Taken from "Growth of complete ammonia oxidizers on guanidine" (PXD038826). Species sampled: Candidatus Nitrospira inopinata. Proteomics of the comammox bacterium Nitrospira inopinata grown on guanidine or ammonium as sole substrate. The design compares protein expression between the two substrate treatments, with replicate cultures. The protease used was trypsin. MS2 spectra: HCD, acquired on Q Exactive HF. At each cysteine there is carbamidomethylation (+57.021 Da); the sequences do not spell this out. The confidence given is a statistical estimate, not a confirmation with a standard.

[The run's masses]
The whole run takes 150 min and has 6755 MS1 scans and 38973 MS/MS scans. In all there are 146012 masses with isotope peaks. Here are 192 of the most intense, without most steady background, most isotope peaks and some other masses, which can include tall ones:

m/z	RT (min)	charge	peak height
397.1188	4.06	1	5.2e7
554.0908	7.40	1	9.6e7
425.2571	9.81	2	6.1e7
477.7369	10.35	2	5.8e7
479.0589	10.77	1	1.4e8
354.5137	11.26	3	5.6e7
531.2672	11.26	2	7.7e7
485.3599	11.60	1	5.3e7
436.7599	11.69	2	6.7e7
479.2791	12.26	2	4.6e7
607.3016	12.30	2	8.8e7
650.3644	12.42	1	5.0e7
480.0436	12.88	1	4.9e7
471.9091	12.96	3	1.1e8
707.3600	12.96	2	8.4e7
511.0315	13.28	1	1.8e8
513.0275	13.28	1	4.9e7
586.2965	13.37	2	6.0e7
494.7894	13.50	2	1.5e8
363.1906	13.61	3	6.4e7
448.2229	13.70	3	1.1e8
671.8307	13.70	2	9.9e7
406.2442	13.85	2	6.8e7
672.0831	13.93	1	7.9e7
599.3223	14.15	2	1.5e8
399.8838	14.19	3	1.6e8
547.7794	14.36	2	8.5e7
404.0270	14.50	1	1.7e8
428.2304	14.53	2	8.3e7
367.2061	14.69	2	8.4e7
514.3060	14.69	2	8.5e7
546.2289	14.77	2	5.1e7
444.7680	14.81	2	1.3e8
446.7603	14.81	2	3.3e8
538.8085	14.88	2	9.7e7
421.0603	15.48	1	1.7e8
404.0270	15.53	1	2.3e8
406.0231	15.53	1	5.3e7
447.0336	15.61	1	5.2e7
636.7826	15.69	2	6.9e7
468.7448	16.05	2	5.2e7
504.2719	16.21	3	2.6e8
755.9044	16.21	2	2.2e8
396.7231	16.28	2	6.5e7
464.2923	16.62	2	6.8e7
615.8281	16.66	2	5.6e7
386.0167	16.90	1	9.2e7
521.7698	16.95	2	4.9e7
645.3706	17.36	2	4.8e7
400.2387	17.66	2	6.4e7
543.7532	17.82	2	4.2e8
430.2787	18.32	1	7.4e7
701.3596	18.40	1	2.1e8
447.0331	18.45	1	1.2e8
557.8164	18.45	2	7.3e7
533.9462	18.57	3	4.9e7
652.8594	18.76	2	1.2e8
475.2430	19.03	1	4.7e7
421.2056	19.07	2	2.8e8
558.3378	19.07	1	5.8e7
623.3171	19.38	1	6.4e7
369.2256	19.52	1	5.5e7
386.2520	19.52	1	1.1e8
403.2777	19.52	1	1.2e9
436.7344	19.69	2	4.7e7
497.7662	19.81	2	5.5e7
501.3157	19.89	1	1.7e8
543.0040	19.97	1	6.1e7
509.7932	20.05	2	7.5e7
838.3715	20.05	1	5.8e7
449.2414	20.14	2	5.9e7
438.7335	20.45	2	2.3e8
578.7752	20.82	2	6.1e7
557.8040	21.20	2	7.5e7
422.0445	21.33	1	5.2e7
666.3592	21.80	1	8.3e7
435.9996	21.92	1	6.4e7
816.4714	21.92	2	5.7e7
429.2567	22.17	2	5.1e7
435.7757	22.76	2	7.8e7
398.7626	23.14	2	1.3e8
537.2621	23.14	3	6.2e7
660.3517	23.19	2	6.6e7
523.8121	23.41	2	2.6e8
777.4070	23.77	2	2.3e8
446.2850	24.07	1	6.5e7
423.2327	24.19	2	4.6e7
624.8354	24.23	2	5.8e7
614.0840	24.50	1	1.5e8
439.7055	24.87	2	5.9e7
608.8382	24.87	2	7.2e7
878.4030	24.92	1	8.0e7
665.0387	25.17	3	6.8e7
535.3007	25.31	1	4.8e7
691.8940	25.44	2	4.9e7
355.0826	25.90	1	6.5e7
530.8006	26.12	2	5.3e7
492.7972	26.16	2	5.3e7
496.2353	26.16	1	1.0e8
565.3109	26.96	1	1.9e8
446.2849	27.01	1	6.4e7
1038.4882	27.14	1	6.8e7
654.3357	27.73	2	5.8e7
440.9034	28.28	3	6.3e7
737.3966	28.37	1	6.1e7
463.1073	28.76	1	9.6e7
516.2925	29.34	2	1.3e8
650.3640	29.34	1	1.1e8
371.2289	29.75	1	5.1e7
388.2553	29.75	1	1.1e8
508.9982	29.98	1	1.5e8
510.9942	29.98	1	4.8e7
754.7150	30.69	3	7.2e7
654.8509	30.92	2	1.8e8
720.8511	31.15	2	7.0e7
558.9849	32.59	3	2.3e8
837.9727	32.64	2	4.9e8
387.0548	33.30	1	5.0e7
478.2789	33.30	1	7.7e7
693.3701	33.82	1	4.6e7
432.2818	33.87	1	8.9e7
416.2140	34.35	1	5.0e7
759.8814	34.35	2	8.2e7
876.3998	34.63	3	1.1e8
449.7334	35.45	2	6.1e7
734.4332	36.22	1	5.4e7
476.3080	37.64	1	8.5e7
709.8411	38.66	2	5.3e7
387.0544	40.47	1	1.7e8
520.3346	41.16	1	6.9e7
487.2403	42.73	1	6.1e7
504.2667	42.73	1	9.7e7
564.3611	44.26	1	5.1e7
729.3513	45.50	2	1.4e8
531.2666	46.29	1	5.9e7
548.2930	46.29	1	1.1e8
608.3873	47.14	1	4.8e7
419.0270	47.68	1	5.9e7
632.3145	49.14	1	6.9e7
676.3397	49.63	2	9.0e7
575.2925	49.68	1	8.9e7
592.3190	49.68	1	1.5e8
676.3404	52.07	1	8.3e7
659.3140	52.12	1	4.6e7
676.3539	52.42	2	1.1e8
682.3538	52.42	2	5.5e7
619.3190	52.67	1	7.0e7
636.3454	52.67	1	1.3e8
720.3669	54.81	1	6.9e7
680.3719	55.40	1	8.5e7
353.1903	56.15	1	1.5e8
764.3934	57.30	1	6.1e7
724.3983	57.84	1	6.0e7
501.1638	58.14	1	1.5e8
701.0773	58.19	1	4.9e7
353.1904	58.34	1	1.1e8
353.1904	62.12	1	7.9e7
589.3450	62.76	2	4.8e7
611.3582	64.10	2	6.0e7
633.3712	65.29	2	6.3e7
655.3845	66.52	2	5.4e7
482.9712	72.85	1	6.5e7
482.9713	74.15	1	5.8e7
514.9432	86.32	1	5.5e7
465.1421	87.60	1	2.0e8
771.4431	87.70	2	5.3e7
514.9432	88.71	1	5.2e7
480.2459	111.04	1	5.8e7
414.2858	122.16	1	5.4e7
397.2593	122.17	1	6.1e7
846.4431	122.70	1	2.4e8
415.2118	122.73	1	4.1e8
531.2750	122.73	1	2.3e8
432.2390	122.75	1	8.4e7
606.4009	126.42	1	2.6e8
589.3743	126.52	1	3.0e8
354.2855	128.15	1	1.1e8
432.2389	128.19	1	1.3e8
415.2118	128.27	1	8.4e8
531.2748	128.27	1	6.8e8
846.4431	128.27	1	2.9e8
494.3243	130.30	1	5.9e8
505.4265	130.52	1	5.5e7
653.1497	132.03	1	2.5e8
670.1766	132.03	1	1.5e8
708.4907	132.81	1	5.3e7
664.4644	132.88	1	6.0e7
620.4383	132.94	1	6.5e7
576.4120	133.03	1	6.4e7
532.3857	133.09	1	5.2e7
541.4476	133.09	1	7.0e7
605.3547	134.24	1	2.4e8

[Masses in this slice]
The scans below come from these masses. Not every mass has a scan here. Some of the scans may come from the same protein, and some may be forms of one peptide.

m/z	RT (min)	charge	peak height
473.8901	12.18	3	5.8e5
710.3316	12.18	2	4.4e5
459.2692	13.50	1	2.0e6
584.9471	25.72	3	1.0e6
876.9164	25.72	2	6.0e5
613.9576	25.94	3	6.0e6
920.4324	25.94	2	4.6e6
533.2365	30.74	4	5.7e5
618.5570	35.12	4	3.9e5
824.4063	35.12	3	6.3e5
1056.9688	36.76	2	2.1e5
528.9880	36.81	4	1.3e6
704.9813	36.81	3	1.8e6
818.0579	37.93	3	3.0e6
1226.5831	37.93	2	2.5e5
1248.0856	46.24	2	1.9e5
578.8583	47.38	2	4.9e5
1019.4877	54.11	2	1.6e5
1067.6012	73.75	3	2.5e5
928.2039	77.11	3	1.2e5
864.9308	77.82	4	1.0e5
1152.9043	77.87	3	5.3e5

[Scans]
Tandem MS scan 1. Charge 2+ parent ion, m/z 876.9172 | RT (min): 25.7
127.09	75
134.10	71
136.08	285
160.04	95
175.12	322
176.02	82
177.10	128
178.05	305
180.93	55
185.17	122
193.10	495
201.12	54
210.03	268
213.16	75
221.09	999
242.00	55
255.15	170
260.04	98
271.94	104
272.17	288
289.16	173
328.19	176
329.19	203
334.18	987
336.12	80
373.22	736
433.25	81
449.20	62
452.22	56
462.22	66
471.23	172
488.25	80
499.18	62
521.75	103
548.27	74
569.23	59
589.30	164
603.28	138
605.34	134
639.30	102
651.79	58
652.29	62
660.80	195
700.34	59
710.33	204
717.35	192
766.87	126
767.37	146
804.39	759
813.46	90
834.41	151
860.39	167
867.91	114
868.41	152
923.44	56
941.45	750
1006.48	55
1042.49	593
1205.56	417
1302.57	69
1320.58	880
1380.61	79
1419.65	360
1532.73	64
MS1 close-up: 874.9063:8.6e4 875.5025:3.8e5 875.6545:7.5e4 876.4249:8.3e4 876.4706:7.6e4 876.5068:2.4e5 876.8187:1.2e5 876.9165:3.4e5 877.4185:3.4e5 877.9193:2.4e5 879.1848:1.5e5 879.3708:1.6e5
First choice: GYLVDYTHSQTDTPR
Confidence in the match: 99%
Alternative assignments: none
From: Putative Iron(III) dicitrate transport protein FecA (NITINOP_1884, A0A0S4KUJ1, Candidatus Nitrospira)
Ion assignments: imm Y (136.08), y1 (175.12), internal LV-CO (185.17), a2 (193.10), internal LV (213.16), b2 (221.09), y2-NH3 (255.15), y2 (272.17), internal LVD (328.19), b3 (334.18), y3 (373.22), b4 (433.25), y8-H2O^2+ (462.22), y8^2+ (471.23), y4 (488.25), y9^2+ (521.75), b5 (548.27), y5 (589.30), y10^2+ (603.28), y11-H2O^2+ (651.79), y11-NH3^2+ (652.29), y11^2+ (660.80), y12^2+ (710.33), y6 (717.35), y13^2+ (766.87), y13^2+ M+1 (767.37), y7 (804.39), precursor-H2O^2+ (867.91), precursor-NH3^2+ (868.41), y8-H2O (923.44), y8 (941.45), y9 (1042.49), y10 (1205.56), y11-H2O (1302.57), y11 (1320.58), b12 (1380.61), y12 (1419.65), y13 (1532.73)

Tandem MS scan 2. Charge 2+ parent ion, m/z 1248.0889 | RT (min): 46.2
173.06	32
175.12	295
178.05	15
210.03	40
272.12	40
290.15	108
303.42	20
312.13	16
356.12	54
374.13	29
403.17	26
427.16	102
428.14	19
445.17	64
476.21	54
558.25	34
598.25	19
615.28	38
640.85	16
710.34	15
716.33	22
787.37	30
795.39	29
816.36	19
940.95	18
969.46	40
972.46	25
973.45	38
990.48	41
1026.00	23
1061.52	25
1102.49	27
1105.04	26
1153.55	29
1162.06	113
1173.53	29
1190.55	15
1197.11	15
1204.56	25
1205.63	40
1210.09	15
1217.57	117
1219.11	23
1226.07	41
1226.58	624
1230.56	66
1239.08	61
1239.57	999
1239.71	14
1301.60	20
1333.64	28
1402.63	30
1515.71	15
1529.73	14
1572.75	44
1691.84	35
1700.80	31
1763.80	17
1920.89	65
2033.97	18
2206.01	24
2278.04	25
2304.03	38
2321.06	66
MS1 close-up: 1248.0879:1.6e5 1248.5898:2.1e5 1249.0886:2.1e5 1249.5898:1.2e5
First choice: [Carbamyl]-ENSAIGYQGLTQAEWATRGEDR
Confidence in the match: 90%
Alternative assignments: none
From: Putative Iron(III) dicitrate transport protein FecA (NITINOP_1884, A0A0S4KUJ1, Candidatus Nitrospira)
Ion assignments: b1 (173.06), y1 (175.12), y2 (290.15), b3-H2O (356.12), b3 (374.13), b4-H2O (427.16), b4-NH3 (428.14), b4 (445.17), y4 (476.21), b5 (558.25), b6-NH3 (598.25), b6 (615.28), y12^2+ (710.34), y6-NH3 (716.33), y7-NH3 (787.37), y14^2+ (795.39), y16^2+ (940.95), y17^2+ (969.46), y8-H2O (972.46), y8-NH3 (973.45), y8 (990.48), y18^2+ (1026.00), y19^2+ (1061.52), y9-NH3 (1102.49), y20^2+ (1105.04), y21-NH3^2+ (1153.55), y21^2+ (1162.06), y10-NH3 (1173.53), y10 (1190.55), precursor-H2O^2+ (1239.08), precursor-NH3^2+ (1239.57), y11-NH3 (1301.60), y12-NH3 (1402.63), y13-NH3 (1515.71), y14-NH3 (1572.75), y15-NH3 (1700.80), y17-NH3 (1920.89), y18-NH3 (2033.97), b20 (2206.01), b21-NH3 (2304.03), b21 (2321.06)

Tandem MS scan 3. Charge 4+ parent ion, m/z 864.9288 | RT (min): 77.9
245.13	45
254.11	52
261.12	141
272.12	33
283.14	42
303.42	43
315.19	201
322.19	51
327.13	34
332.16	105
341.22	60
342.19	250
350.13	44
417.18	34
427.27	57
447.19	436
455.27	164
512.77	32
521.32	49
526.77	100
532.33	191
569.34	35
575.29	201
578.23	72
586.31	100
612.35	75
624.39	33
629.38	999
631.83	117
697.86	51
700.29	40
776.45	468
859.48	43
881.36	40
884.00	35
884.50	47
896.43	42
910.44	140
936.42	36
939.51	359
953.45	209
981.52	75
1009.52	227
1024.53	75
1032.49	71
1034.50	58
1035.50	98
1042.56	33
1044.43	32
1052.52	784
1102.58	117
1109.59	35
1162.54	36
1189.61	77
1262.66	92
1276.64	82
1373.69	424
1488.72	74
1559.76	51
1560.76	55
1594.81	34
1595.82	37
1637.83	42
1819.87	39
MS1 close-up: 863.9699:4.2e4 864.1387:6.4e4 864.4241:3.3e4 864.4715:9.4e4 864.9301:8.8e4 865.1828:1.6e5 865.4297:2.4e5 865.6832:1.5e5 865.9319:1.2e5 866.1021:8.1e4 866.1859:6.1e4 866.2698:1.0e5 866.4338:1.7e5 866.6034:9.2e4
First choice: K[Carbamyl]VHIMEDGVPIMLMPYADPSSYYFPPIFR
Confidence in the match: 65%
Alternative assignments: [Carbamyl]-KVHIMEDGVPIMLMPYADPSSYYFPPIFR (prob. 20%)
From: Putative Iron(III) dicitrate transport protein FecA (NITINOP_1884, A0A0S4KUJ1, Candidatus Nitrospira)
Ion assignments (top candidate): internal IM (245.13), internal PY (261.12), internal DGV (272.12), y5^2+ (315.19), y2 (322.19), internal YY (327.13), internal PYA (332.16), internal PIM (342.19), internal YAD (350.13), internal PYAD (447.19), internal PIML (455.27), b4 (521.32), b9^2+ (526.77), y4 (532.33), b10^2+ (575.29), internal PIMLM (586.31), y5-NH3 (612.35), y5 (629.38), b11^2+ (631.83), y6 (776.45), b7 (896.43), y15^2+ (910.44), b8-NH3 (936.42), y7 (939.51), b8 (953.45), a9 (1024.53), b9-NH3 (1035.50), b9 (1052.52), y8 (1102.58), y9 (1189.61), b11 (1262.66), y10 (1276.64), y11 (1373.69), y12 (1488.72), y13 (1559.76), y13 M+1 (1560.76), b14 (1637.83), y15 (1819.87)

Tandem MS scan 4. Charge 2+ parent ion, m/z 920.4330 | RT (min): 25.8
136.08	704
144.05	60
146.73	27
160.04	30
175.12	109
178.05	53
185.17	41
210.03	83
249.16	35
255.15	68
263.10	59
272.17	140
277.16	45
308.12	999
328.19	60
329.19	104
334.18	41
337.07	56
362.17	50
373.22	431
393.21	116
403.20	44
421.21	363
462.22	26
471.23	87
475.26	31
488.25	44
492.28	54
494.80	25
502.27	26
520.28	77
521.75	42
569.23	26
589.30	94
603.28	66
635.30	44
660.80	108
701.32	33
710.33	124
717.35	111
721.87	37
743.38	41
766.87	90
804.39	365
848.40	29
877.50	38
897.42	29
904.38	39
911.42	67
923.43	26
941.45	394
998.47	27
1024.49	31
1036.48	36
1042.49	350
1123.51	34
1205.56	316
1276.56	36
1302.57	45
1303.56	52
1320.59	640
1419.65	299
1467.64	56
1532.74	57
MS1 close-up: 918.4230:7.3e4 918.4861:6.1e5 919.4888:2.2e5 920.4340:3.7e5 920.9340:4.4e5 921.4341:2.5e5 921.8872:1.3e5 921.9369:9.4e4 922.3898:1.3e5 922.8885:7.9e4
Compared with scan 1, this peptide measures about 87.03 Da heavier. Recurring here: scan 1's y10, y10^2+, y11, y11^2+, y12, y12^2+, y13 and y13^2+. Shifted by that mass: that scan's b2 to 308.12 (b3 here), b3 to 421.21 (b4 here), b4 to 520.28 (b5 here), b5 to 635.30 (b6 here), b12 to 1467.64 (b13 here).
First choice: SGYLVDYTHSQTDTPR
Confidence in the match: 99%
Alternative assignments: none
From: Putative Iron(III) dicitrate transport protein FecA (NITINOP_1884, A0A0S4KUJ1, Candidatus Nitrospira)
Ion assignments: imm Y (136.08), y1 (175.12), internal YL-CO (249.16), y2-NH3 (255.15), y2 (272.17), internal YL (277.16), b3 (308.12), internal LVD (328.19), internal GYL (334.18), y3 (373.22), a4 (393.21), b4-H2O (403.20), b4 (421.21), y8-H2O^2+ (462.22), y8^2+ (471.23), y4 (488.25), a5 (492.28), b5-H2O (502.27), b5 (520.28), y9^2+ (521.75), y5 (589.30), y10^2+ (603.28), b6 (635.30), y11^2+ (660.80), y12-H2O^2+ (701.32), y12^2+ (710.33), y6 (717.35), y13^2+ (766.87), y7 (804.39), y14^2+ (848.40), precursor-H2O^2+ (911.42), y8-H2O (923.43), y8 (941.45), y9-H2O (1024.49), b9 (1036.48), y9 (1042.49), b10 (1123.51), y10 (1205.56), y11-H2O (1302.57), y11-NH3 (1303.56), y11 (1320.59), y12 (1419.65), b13 (1467.64), y13 (1532.74)

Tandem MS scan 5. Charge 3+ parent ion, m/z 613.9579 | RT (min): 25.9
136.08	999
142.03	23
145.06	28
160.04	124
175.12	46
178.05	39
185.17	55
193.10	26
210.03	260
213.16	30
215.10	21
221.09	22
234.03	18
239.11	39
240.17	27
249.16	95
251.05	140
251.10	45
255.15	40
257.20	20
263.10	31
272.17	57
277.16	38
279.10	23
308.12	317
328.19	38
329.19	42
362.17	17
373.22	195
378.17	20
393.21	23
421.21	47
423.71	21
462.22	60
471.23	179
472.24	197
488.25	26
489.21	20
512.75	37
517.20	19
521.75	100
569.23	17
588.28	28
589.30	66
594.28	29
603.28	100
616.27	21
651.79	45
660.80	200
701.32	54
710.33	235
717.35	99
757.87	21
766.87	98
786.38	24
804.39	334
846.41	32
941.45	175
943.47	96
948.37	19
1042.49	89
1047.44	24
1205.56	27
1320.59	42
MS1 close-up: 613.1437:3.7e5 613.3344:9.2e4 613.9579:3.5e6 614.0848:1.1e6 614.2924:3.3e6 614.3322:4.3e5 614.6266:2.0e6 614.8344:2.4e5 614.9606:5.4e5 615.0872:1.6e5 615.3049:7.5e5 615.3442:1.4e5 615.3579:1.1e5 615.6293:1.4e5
The same neutral mass as scan 4, in a different charge state and at about the same time. The peaks in common include scan 4's y9, y9^2+, y10, y10^2+, y11, y11^2+, y12^2+ and y13^2+.
First choice: SGYLVDYTHSQTDTPR
Confidence in the match: 99%
Alternative assignments: none
From: Putative Iron(III) dicitrate transport protein FecA (NITINOP_1884, A0A0S4KUJ1, Candidatus Nitrospira)
Ion assignments: imm Y (136.08), b2 (145.06), y1 (175.12), internal LV-CO (185.17), internal GY-CO (193.10), internal LV (213.16), internal VD (215.10), internal GY (221.09), internal TH (239.11), internal YL-CO (249.16), internal DY-CO (251.10), y2-NH3 (255.15), y2 (272.17), internal YL (277.16), internal DY (279.10), b3 (308.12), internal LVD (328.19), y3 (373.22), internal VDY (378.17), a4 (393.21), b4 (421.21), y8-H2O^2+ (462.22), y8^2+ (471.23), y4 (488.25), internal YTHS (489.21), y9-H2O^2+ (512.75), internal DYTH (517.20), y9^2+ (521.75), y5 (589.30), y10-H2O^2+ (594.28), y10^2+ (603.28), y11-H2O^2+ (651.79), y11^2+ (660.80), y12-H2O^2+ (701.32), y12^2+ (710.33), y6 (717.35), y13-H2O^2+ (757.87), y13^2+ (766.87), y7-H2O (786.38), y7 (804.39), y8 (941.45), y9 (1042.49), y10 (1205.56), y11 (1320.59)

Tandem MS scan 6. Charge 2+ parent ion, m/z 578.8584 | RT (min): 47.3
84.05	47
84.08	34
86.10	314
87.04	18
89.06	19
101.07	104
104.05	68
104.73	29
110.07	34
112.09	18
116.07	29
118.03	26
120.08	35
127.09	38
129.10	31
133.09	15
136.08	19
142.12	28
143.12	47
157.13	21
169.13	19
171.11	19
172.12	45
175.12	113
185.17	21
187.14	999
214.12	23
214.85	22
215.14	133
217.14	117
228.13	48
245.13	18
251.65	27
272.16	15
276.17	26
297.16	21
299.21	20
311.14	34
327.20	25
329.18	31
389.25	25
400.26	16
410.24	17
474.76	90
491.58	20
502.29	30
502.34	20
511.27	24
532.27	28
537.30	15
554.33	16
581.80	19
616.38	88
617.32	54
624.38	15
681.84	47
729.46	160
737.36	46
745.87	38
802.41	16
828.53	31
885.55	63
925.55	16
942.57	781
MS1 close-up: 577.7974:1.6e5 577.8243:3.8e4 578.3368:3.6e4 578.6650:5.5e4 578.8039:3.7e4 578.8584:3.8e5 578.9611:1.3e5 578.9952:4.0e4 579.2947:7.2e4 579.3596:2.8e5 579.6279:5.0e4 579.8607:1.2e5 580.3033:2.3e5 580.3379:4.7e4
First choice: TIGGVINLITR
Confidence in the match: 99%
Alternative assignments: none
From: Putative Iron(III) dicitrate transport protein FecA (NITINOP_1884, A0A0S4KUJ1, Candidatus Nitrospira)
Ion assignments: imm L/I (86.10), imm R-NH3 (112.09), internal IG-CO (143.12), internal IG (171.11), y1 (175.12), a2 (187.14), internal GGV (214.12), b2 (215.14), internal IN (228.13), b3 (272.16), y2 (276.17), internal VIN (327.20), b4 (329.18), y3 (389.25), b5-H2O (410.24), y4 (502.34), y5 (616.38), y6 (729.46), y7 (828.53), y8 (885.55), y9-NH3 (925.55), y9 (942.57)

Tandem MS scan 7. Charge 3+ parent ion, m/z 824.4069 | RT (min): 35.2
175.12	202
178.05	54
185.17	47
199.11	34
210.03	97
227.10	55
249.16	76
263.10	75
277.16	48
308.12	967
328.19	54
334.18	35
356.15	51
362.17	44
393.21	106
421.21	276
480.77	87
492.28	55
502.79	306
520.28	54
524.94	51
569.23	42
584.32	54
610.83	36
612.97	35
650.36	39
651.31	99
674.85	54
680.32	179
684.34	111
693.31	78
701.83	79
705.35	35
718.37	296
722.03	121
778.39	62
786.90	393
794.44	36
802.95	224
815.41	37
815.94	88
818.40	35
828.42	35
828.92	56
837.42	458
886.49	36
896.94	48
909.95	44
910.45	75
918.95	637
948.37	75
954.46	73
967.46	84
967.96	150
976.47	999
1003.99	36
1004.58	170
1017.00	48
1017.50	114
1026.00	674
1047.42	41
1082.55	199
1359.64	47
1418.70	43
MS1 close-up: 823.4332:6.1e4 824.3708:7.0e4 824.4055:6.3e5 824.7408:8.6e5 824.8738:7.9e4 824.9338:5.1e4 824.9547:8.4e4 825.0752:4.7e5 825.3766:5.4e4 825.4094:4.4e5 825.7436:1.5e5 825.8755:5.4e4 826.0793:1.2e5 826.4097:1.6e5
Relative to scan 5, the neutral mass is about 631.35 Da heavier. Shared peaks include that scan's b3, b4 and y1. Moved by the same mass, divided by the ion's charge: that scan's y8^2+ to 786.90 (y13^2+ here), y9^2+ to 837.42 (y14^2+ here), y10^2+ to 918.95 (y15^2+ here), y11^2+ to 976.47 (y16^2+ here), y12^2+ to 1026.00 (y17^2+ here).
First choice: SGYLVDYTHSQTDTPRFTNIR
Confidence in the match: 99%
Alternative assignments: none
From: Putative Iron(III) dicitrate transport protein FecA (NITINOP_1884, A0A0S4KUJ1, Candidatus Nitrospira)
Ion assignments: y1 (175.12), internal TP (199.11), internal YL-CO (249.16), internal YL (277.16), b3 (308.12), internal LVD (328.19), internal GYL (334.18), a4 (393.21), b4 (421.21), a5 (492.28), y8^2+ (502.79), b5 (520.28), y10^2+ (610.83), y5 (650.36), y11^2+ (674.85), y12^2+ (718.37), y18^3+ (722.03), y13-NH3^2+ (778.39), y13^2+ (786.90), precursor-H2O^3+ (818.40), y14-H2O^2+ (828.42), y14-NH3^2+ (828.92), y14^2+ (837.42), y7-NH3 (886.49), y15-H2O^2+ (909.95), y15-NH3^2+ (910.45), y15^2+ (918.95), y16-H2O^2+ (967.46), y16-NH3^2+ (967.96), y16^2+ (976.47), y17-H2O^2+ (1017.00), y17-NH3^2+ (1017.50), y17^2+ (1026.00), y18^2+ (1082.55), y12-NH3 (1418.70)

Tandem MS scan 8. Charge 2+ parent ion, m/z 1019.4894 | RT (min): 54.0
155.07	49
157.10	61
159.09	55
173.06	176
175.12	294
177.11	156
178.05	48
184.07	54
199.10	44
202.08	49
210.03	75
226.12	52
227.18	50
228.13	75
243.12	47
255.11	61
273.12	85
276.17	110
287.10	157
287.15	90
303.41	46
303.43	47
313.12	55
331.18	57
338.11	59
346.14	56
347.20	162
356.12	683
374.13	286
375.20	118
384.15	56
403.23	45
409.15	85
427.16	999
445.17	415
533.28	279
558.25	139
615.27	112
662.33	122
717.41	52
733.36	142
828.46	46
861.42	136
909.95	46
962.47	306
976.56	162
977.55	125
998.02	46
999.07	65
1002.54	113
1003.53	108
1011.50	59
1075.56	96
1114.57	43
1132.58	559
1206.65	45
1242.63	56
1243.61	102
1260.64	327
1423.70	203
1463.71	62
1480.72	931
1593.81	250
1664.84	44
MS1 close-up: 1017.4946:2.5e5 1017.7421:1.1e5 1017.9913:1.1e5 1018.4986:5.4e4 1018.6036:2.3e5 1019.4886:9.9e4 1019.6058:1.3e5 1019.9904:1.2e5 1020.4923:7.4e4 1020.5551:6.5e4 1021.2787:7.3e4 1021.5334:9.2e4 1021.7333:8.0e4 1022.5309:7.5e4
Against scan 2, the neutral mass is about 457.20 Da lighter. Recurring here: that scan's b1, b3, b4, b5, b6 and y1. Moved by the same mass: that scan's y8 to 533.28 (y4 here), y10 to 733.36 (y6 here).
First choice: [Carbamyl]-ENSAIGYQGLTQAEWATR
Confidence in the match: 90%
Alternative assignments: none
From: Putative Iron(III) dicitrate transport protein FecA (NITINOP_1884, A0A0S4KUJ1, Candidatus Nitrospira)
Ion assignments: imm W (159.09), b1 (173.06), y1 (175.12), internal NS-H2O (184.07), internal NS (202.08), internal NSA-H2O (255.11), internal NSA (273.12), y2 (276.17), b2 (287.10), a3 (346.14), y3 (347.20), b3-H2O (356.12), b3 (374.13), b4-H2O (427.16), b4 (445.17), y4 (533.28), b5 (558.25), b6 (615.27), y5 (662.33), y6 (733.36), y7 (861.42), y8 (962.47), y9 (1075.56), y10-H2O (1114.57), y10 (1132.58), y11-H2O (1242.63), y11-NH3 (1243.61), y11 (1260.64), y12 (1423.70), y13 (1480.72), y14 (1593.81), y15 (1664.84)

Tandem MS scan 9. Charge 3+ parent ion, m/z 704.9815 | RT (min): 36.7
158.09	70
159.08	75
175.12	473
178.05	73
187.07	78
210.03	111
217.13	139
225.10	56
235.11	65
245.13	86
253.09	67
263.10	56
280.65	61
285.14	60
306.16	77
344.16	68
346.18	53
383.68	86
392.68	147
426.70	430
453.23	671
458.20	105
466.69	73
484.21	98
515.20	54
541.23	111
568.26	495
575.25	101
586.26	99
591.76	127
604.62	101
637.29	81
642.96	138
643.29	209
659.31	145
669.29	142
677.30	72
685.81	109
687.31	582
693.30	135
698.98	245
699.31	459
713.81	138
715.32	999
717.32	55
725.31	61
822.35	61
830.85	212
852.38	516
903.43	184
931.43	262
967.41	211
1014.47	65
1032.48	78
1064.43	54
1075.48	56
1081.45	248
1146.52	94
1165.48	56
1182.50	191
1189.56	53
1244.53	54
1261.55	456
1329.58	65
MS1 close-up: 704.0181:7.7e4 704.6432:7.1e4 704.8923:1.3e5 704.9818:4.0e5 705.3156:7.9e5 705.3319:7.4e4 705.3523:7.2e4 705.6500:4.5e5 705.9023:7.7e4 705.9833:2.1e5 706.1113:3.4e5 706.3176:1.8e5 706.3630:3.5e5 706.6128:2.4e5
First choice: GEDRQTPFTNDHFDFMR
Confidence in the match: 99%
Alternative assignments: none
From: Putative Iron(III) dicitrate transport protein FecA (NITINOP_1884, A0A0S4KUJ1, Candidatus Nitrospira)
Ion assignments: y1-NH3 (158.09), a2 (159.08), y1 (175.12), b2 (187.07), internal PF-CO (217.13), internal DH-CO (225.10), internal FD-CO (235.11), internal PF (245.13), internal DH (253.09), internal FD (263.10), internal HF (285.14), y2 (306.16), b6^2+ (344.16), internal TPF (346.18), b7-H2O^2+ (383.68), b7^2+ (392.68), y6^2+ (426.70), y3 (453.23), b4 (458.20), y7^2+ (484.21), y8^2+ (541.23), y4 (568.26), internal PFTND (575.25), b5 (586.26), y9^2+ (591.76), y14^3+ (604.62), y15^3+ (642.96), y15^3+ M+1 (643.29), a6 (659.31), b6-H2O (669.29), b6 (687.31), precursor-H2O^3+ (698.98), precursor-NH3^3+ (699.31), y11^2+ (713.81), y5 (715.32), b14-NH3^2+ (822.35), b14^2+ (830.85), y6 (852.38), a8 (903.43), b8 (931.43), y7 (967.41), b9-H2O (1014.47), b9 (1032.48), y8-NH3 (1064.43), y8 (1081.45), b10 (1146.52), y9-NH3 (1165.48), y9 (1182.50), b11-NH3 (1244.53), b11 (1261.55), y10 (1329.58)

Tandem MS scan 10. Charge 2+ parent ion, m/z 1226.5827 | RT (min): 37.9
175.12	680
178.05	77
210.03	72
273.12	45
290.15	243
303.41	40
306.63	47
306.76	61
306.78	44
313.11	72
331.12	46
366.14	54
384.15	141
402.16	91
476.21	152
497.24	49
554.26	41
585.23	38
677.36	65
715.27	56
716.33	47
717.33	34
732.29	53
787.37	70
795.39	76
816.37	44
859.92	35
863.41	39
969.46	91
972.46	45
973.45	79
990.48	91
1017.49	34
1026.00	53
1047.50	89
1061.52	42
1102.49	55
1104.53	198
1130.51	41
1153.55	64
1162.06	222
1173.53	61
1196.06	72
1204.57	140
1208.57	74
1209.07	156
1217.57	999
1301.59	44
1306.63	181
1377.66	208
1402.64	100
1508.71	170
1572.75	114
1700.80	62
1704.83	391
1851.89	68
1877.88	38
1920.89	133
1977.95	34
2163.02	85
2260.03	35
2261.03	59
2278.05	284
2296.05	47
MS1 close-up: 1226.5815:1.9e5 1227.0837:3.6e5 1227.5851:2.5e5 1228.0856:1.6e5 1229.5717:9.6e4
Relative to scan 2, the neutral mass is about 43.01 Da lighter. Recurring here: that scan's y2, y4, y8, y14^2+, y17^2+, y18^2+, y19^2+ and y21^2+. Moved by the same mass: scan 2's b3 to 331.12, b4 to 402.16, b20 to 2163.02, b21 to 2278.05.
First choice: ENSAIGYQGLTQAEWATRGEDR
Confidence in the match: 90%
Alternative assignments: none
From: Putative Iron(III) dicitrate transport protein FecA (NITINOP_1884, A0A0S4KUJ1, Candidatus Nitrospira)
Ion assignments: y1 (175.12), y2-NH3 (273.12), y2 (290.15), b3-H2O (313.11), b3 (331.12), b4-H2O (384.15), b4 (402.16), y4 (476.21), b5-H2O (497.24), b6-H2O (554.26), y6-NH3 (716.33), b7-H2O (717.33), y7-NH3 (787.37), y14^2+ (795.39), y17^2+ (969.46), y8-H2O (972.46), y8-NH3 (973.45), y8 (990.48), b19^2+ (1017.49), y18^2+ (1026.00), y19^2+ (1061.52), y9-NH3 (1102.49), b21-H2O^2+ (1130.51), y21-NH3^2+ (1153.55), y21^2+ (1162.06), y10-NH3 (1173.53), precursor-H2O^2+ (1217.57), y11-NH3 (1301.59), y12-NH3 (1402.64), y14-NH3 (1572.75), y15-NH3 (1700.80), y17-NH3 (1920.89), b20 (2163.02), b21-H2O (2260.03), b21-NH3 (2261.03), b21 (2278.05)

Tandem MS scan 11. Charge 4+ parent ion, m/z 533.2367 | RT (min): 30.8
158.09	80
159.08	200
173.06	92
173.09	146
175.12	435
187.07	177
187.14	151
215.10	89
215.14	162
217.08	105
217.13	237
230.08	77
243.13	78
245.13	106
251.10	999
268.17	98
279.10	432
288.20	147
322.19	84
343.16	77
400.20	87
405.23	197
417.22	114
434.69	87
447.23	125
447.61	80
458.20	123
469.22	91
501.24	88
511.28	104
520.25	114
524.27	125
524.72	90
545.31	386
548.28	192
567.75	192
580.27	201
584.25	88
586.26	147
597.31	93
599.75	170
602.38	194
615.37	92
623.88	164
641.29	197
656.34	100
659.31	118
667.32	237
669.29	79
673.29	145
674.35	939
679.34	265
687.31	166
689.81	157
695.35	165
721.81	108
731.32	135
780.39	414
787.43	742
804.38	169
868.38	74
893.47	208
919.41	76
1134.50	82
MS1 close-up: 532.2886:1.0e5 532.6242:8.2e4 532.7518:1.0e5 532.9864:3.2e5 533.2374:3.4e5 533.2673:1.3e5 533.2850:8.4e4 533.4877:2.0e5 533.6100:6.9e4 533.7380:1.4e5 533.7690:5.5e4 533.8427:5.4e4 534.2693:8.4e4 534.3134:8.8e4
First choice: GEDRQTPFTNDHFDFM[Oxidation]R as its M+1 isotope
Confidence in the match: 99%
Alternative assignments: none
From: Putative Iron(III) dicitrate transport protein FecA (NITINOP_1884, A0A0S4KUJ1, Candidatus Nitrospira)
Ion assignments: y1-NH3 (158.09), a2 (159.08), y1 (175.12), b2 (187.07), y3-CH4SO (405.23), y6^2+ (434.69), b4 (458.20), y3 (469.22), y4-CH4SO (520.25), y9-CH4SO^2+ (567.75), y4 (584.25), b5 (586.26), y9^2+ (599.75), y10-CH4SO^2+ (641.29), a6 (659.31), y5-CH4SO (667.32), b6-H2O (669.29), y10^2+ (673.29), b6 (687.31), y11-CH4SO^2+ (689.81), y11^2+ (721.81), y5 (731.32), y6-CH4SO (804.38), y6 (868.38), y7-CH4SO (919.41), y9-CH4SO (1134.50)

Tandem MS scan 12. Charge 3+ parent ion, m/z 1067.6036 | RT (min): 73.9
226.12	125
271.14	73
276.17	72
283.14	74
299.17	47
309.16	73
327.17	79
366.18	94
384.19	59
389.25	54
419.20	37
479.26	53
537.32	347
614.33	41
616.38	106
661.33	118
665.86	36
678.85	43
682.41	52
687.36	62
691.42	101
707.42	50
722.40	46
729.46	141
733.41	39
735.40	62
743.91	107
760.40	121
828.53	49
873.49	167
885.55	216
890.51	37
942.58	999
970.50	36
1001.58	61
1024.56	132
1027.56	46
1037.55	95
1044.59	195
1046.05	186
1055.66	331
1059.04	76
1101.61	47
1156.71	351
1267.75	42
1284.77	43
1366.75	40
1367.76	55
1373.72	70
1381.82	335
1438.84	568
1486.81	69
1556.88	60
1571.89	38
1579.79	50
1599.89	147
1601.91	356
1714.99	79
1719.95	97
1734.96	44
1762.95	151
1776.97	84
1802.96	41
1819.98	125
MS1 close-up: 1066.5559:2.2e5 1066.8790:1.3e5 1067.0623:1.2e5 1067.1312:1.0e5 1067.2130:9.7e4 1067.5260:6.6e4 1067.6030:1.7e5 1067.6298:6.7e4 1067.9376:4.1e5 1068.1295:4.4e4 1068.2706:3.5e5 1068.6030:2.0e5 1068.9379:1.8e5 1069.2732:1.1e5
Against scan 6, the neutral mass is about 2044.09 Da heavier. Shared peaks include scan 6's y2, y3, y5, y6, y7, y8 and y9.
First choice: FDRIEVLK[Carbamyl]GSGQLLYGPQTIGGVINLITR
Confidence in the match: 90%
Alternative assignments: none
From: Putative Iron(III) dicitrate transport protein FecA (NITINOP_1884, A0A0S4KUJ1, Candidatus Nitrospira)
Ion assignments: internal PQ (226.12), y2 (276.17), internal GPQ (283.14), internal GQL (299.17), internal PQT-H2O (309.16), internal PQT (327.17), internal GPQT (384.19), y3 (389.25), b3 (419.20), b11-H2O^2+ (614.33), y5 (616.38), b5 (661.33), b12-NH3^2+ (678.85), y13-H2O^2+ (682.41), b12^2+ (687.36), y13^2+ (691.42), y6 (729.46), b13^2+ (743.91), b6 (760.40), y7 (828.53), b7 (873.49), y8 (885.55), y9 (942.58), b8-NH3 (1027.56), b8 (1044.59), y10 (1055.66), b9 (1101.61), y11 (1156.71), y12-NH3 (1267.75), y12 (1284.77), b12 (1373.72), y13 (1381.82), y14 (1438.84), b13 (1486.81), a14 (1571.89), b14 (1599.89), y15 (1601.91), y16 (1714.99), a15 (1734.96), b15 (1762.95), b16-NH3 (1802.96), b16 (1819.98)

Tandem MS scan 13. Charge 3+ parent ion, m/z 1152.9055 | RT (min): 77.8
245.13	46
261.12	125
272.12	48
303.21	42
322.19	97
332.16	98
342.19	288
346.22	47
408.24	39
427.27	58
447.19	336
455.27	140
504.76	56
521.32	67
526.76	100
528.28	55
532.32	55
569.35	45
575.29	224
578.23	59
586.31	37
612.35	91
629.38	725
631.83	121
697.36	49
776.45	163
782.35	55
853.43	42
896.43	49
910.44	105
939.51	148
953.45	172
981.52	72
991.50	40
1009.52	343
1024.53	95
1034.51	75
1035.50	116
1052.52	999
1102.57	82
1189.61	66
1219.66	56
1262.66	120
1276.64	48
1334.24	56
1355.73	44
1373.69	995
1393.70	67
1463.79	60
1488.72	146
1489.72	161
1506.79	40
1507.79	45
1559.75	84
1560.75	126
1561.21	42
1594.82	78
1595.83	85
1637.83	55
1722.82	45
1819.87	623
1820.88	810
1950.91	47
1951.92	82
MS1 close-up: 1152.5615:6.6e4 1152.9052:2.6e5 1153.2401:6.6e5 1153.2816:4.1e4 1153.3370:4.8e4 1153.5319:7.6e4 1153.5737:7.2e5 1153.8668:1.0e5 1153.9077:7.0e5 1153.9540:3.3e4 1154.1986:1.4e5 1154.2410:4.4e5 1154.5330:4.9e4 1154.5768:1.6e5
First choice: K[Carbamyl]VHIMEDGVPIMLMPYADPSSYYFPPIFR
Confidence in the match: 85%
Alternative assignments: none
From: Putative Iron(III) dicitrate transport protein FecA (NITINOP_1884, A0A0S4KUJ1, Candidatus Nitrospira)
Ion assignments: internal IM (245.13), internal PY (261.12), internal DGV (272.12), y2 (322.19), internal PYA (332.16), internal PIM (342.19), b3 (408.24), internal PYAD (447.19), internal PIML (455.27), b4 (521.32), b9^2+ (526.76), y4 (532.32), b10^2+ (575.29), internal PIMLM (586.31), y5-NH3 (612.35), y5 (629.38), b11^2+ (631.83), b12^2+ (697.36), y6 (776.45), b7 (896.43), y15^2+ (910.44), y7 (939.51), b8 (953.45), a9 (1024.53), b9-H2O (1034.51), b9-NH3 (1035.50), b9 (1052.52), y8 (1102.57), y9 (1189.61), b11 (1262.66), y10 (1276.64), y11 (1373.69), b12 (1393.70), y12 (1488.72), y12 M+1 (1489.72), b13 (1506.79), b13 M+1 (1507.79), y13 (1559.75), y13 M+1 (1560.75), b14 (1637.83), y14 (1722.82), y15 (1819.87), y15 M+1 (1820.88), y16 (1950.91), y16 M+1 (1951.92)

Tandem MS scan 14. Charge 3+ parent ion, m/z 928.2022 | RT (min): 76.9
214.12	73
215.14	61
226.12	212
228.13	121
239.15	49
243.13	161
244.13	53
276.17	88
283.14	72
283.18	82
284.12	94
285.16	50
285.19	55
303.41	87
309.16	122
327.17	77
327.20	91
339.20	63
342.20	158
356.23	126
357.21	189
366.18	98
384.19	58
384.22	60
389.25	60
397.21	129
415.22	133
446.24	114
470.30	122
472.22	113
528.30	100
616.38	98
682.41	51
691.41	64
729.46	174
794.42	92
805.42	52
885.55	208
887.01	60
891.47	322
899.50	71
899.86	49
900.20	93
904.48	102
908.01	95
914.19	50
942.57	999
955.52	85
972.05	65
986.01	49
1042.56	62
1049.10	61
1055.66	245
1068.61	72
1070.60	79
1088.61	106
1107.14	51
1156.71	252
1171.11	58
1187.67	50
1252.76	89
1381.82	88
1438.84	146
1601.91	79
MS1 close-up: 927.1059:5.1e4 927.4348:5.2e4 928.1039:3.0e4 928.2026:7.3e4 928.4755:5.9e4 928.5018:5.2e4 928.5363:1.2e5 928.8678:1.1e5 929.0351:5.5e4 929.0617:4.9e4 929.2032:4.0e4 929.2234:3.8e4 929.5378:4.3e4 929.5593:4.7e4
Relative to scan 12, the neutral mass is about 418.20 Da lighter. Shared peaks include that scan's y8, y9, y10, y11, y13, y13^2+, y14 and y15. Moved by the same mass: that scan's b6 to 342.20 (b3 here), b12 to 955.52 (b9 here), b13 to 1068.61 (b10 here).
First choice: IEVLK[Carbamyl]GSGQLLYGPQTIGGVINLITR
Confidence in the match: 90%
Alternative assignments: none
From: Putative Iron(III) dicitrate transport protein FecA (NITINOP_1884, A0A0S4KUJ1, Candidatus Nitrospira)
Ion assignments: internal GGV (214.12), a2 (215.14), internal PQ (226.12), internal IN (228.13), b2 (243.13), y2 (276.17), internal GPQ (283.14), internal LK[Carbamyl] (285.19), internal PQT-H2O (309.16), internal PQT (327.17), internal VIN (327.20), b3 (342.20), y6-H2O^2+ (356.23), internal GPQT (384.19), internal GVIN (384.22), y3 (389.25), y5 (616.38), y13-H2O^2+ (682.41), y13^2+ (691.41), y6 (729.46), y8 (885.55), y9 (942.57), b9 (955.52), y10 (1055.66), b10 (1068.61), y21-NH3^2+ (1070.60), y11 (1156.71), y13 (1381.82), y14 (1438.84), y15 (1601.91)

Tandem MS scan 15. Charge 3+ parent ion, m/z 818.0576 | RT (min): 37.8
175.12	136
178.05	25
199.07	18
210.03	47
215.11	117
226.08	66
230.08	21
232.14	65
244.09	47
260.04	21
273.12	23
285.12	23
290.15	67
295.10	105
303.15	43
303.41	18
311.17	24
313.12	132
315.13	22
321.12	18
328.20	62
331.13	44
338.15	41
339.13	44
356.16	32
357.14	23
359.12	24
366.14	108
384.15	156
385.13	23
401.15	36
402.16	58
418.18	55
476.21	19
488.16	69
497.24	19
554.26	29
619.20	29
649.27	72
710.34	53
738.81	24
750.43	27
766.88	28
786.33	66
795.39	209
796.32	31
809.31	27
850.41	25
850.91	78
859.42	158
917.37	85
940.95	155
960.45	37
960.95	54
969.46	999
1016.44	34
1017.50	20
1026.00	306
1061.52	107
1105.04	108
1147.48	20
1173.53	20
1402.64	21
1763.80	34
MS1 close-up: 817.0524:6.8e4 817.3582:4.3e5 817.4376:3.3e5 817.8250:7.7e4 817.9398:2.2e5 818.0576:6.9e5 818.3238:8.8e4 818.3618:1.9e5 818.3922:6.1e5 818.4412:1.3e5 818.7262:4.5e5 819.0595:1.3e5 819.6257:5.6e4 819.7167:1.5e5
The same neutral mass as scan 10, in a different charge state and at about the same time. The peaks in common include that scan's b19^2+, y1, y2, y4, y14^2+, y17^2+, y18^2+ and y19^2+.
First choice: ENSAIGYQGLTQAEWATRGEDR
Confidence in the match: 99%
Alternative assignments: none
From: Putative Iron(III) dicitrate transport protein FecA (NITINOP_1884, A0A0S4KUJ1, Candidatus Nitrospira)
Ion assignments: y1 (175.12), b2-H2O (226.08), b2 (244.09), y2-NH3 (273.12), y2 (290.15), b3-H2O (313.12), b3 (331.13), b4-H2O (384.15), b4-NH3 (385.13), b4 (402.16), y4 (476.21), b5-H2O (497.24), b6-H2O (554.26), y12^2+ (710.34), y13^2+ (766.88), y14^2+ (795.39), y15-H2O^2+ (850.41), y15-NH3^2+ (850.91), y15^2+ (859.42), y16^2+ (940.95), y17-H2O^2+ (960.45), y17-NH3^2+ (960.95), y17^2+ (969.46), b19^2+ (1017.50), y18^2+ (1026.00), y19^2+ (1061.52), y20^2+ (1105.04), y10-NH3 (1173.53), y12-NH3 (1402.64)

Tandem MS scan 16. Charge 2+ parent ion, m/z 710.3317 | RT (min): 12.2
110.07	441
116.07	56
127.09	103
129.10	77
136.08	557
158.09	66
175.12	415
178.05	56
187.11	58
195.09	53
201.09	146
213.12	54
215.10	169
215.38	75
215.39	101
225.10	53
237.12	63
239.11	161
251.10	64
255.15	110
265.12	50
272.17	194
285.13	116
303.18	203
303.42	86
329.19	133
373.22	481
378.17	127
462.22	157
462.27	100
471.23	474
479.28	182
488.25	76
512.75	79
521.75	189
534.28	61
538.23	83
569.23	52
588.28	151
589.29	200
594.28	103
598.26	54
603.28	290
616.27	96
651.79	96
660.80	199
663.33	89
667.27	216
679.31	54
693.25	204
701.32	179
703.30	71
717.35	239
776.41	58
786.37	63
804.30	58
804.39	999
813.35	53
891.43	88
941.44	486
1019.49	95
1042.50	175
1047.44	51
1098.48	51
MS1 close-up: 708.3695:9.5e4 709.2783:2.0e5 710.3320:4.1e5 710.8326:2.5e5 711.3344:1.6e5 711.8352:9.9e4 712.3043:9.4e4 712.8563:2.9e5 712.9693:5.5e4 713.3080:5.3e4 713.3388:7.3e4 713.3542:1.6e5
Against scan 1, this peptide measures about 333.17 Da lighter. Recurring here: scan 1's y6, y7, y8, y8^2+, y9, y9^2+, y10^2+ and y11^2+. Moved by the same mass: that scan's b5 to 215.10 (b2 here), b12 to 1047.44 (b9 here).
First choice: VDYTHSQTDTPR
Confidence in the match: 99%
Alternative assignments: none
From: Putative Iron(III) dicitrate transport protein FecA (NITINOP_1884, A0A0S4KUJ1, Candidatus Nitrospira)
Ion assignments: imm H (110.07), imm Y (136.08), y1-NH3 (158.09), y1 (175.12), a2 (187.11), b2 (215.10), internal HS (225.10), internal YT-CO (237.12), internal TH (239.11), y2-NH3 (255.15), internal YT (265.12), y2 (272.17), y3 (373.22), b3 (378.17), y8-H2O^2+ (462.22), y8^2+ (471.23), y4 (488.25), y9-H2O^2+ (512.75), y9^2+ (521.75), a5 (588.28), y5 (589.29), y10-H2O^2+ (594.28), b5-H2O (598.26), y10^2+ (603.28), b5 (616.27), y11-H2O^2+ (651.79), y11^2+ (660.80), precursor-H2O^2+ (701.32), b6 (703.30), y6 (717.35), y7-H2O (786.37), y7 (804.39), b7-H2O (813.35), y8 (941.44), y9 (1042.50), b9 (1047.44)

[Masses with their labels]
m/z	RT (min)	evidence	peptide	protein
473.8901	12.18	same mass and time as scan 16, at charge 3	VDYTHSQTDTPR	Putative Iron(III) dicitrate transport protein FecA (A0A0S4KUJ1)
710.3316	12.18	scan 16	VDYTHSQTDTPR	Putative Iron(III) dicitrate transport protein FecA (A0A0S4KUJ1)
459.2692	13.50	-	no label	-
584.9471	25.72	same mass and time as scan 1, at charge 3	GYLVDYTHSQTDTPR	Putative Iron(III) dicitrate transport protein FecA (A0A0S4KUJ1)
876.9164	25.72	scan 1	GYLVDYTHSQTDTPR	Putative Iron(III) dicitrate transport protein FecA (A0A0S4KUJ1)
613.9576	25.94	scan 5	SGYLVDYTHSQTDTPR	Putative Iron(III) dicitrate transport protein FecA (A0A0S4KUJ1)
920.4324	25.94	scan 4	SGYLVDYTHSQTDTPR	Putative Iron(III) dicitrate transport protein FecA (A0A0S4KUJ1)
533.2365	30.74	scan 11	GEDRQTPFTNDHFDFM[Oxidation]R as its M+1 isotope	Putative Iron(III) dicitrate transport protein FecA (A0A0S4KUJ1)
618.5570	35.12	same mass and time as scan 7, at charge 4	SGYLVDYTHSQTDTPRFTNIR	Putative Iron(III) dicitrate transport protein FecA (A0A0S4KUJ1)
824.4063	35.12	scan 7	SGYLVDYTHSQTDTPRFTNIR	Putative Iron(III) dicitrate transport protein FecA (A0A0S4KUJ1)
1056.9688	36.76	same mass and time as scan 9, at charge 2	GEDRQTPFTNDHFDFMR	Putative Iron(III) dicitrate transport protein FecA (A0A0S4KUJ1)
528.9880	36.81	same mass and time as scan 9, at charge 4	GEDRQTPFTNDHFDFMR	Putative Iron(III) dicitrate transport protein FecA (A0A0S4KUJ1)
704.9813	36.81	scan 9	GEDRQTPFTNDHFDFMR	Putative Iron(III) dicitrate transport protein FecA (A0A0S4KUJ1)
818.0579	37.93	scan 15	ENSAIGYQGLTQAEWATRGEDR	Putative Iron(III) dicitrate transport protein FecA (A0A0S4KUJ1)
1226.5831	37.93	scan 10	ENSAIGYQGLTQAEWATRGEDR	Putative Iron(III) dicitrate transport protein FecA (A0A0S4KUJ1)
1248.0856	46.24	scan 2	[Carbamyl]-ENSAIGYQGLTQAEWATRGEDR	Putative Iron(III) dicitrate transport protein FecA (A0A0S4KUJ1)
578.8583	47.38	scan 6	TIGGVINLITR	Putative Iron(III) dicitrate transport protein FecA (A0A0S4KUJ1)
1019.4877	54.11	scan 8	[Carbamyl]-ENSAIGYQGLTQAEWATR	Putative Iron(III) dicitrate transport protein FecA (A0A0S4KUJ1)
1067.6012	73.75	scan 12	FDRIEVLK[Carbamyl]GSGQLLYGPQTIGGVINLITR	Putative Iron(III) dicitrate transport protein FecA (A0A0S4KUJ1)
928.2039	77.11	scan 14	IEVLK[Carbamyl]GSGQLLYGPQTIGGVINLITR	Putative Iron(III) dicitrate transport protein FecA (A0A0S4KUJ1)
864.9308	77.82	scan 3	K[Carbamyl]VHIMEDGVPIMLMPYADPSSYYFPPIFR (site uncertain)	Putative Iron(III) dicitrate transport protein FecA (A0A0S4KUJ1)
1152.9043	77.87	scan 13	K[Carbamyl]VHIMEDGVPIMLMPYADPSSYYFPPIFR	Putative Iron(III) dicitrate transport protein FecA (A0A0S4KUJ1)

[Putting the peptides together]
- Scans 1, 2, 3, 4, 5, 6, 7, 8, 9, 10, 11, 12, 13, 14, 15 and 16: 11 peptides of Putative Iron(III) dicitrate transport protein FecA (NITINOP_1884, A0A0S4KUJ1, Candidatus Nitrospira). These scans cover residues 145-202, 235-255 and 284-318 of its 790 residues.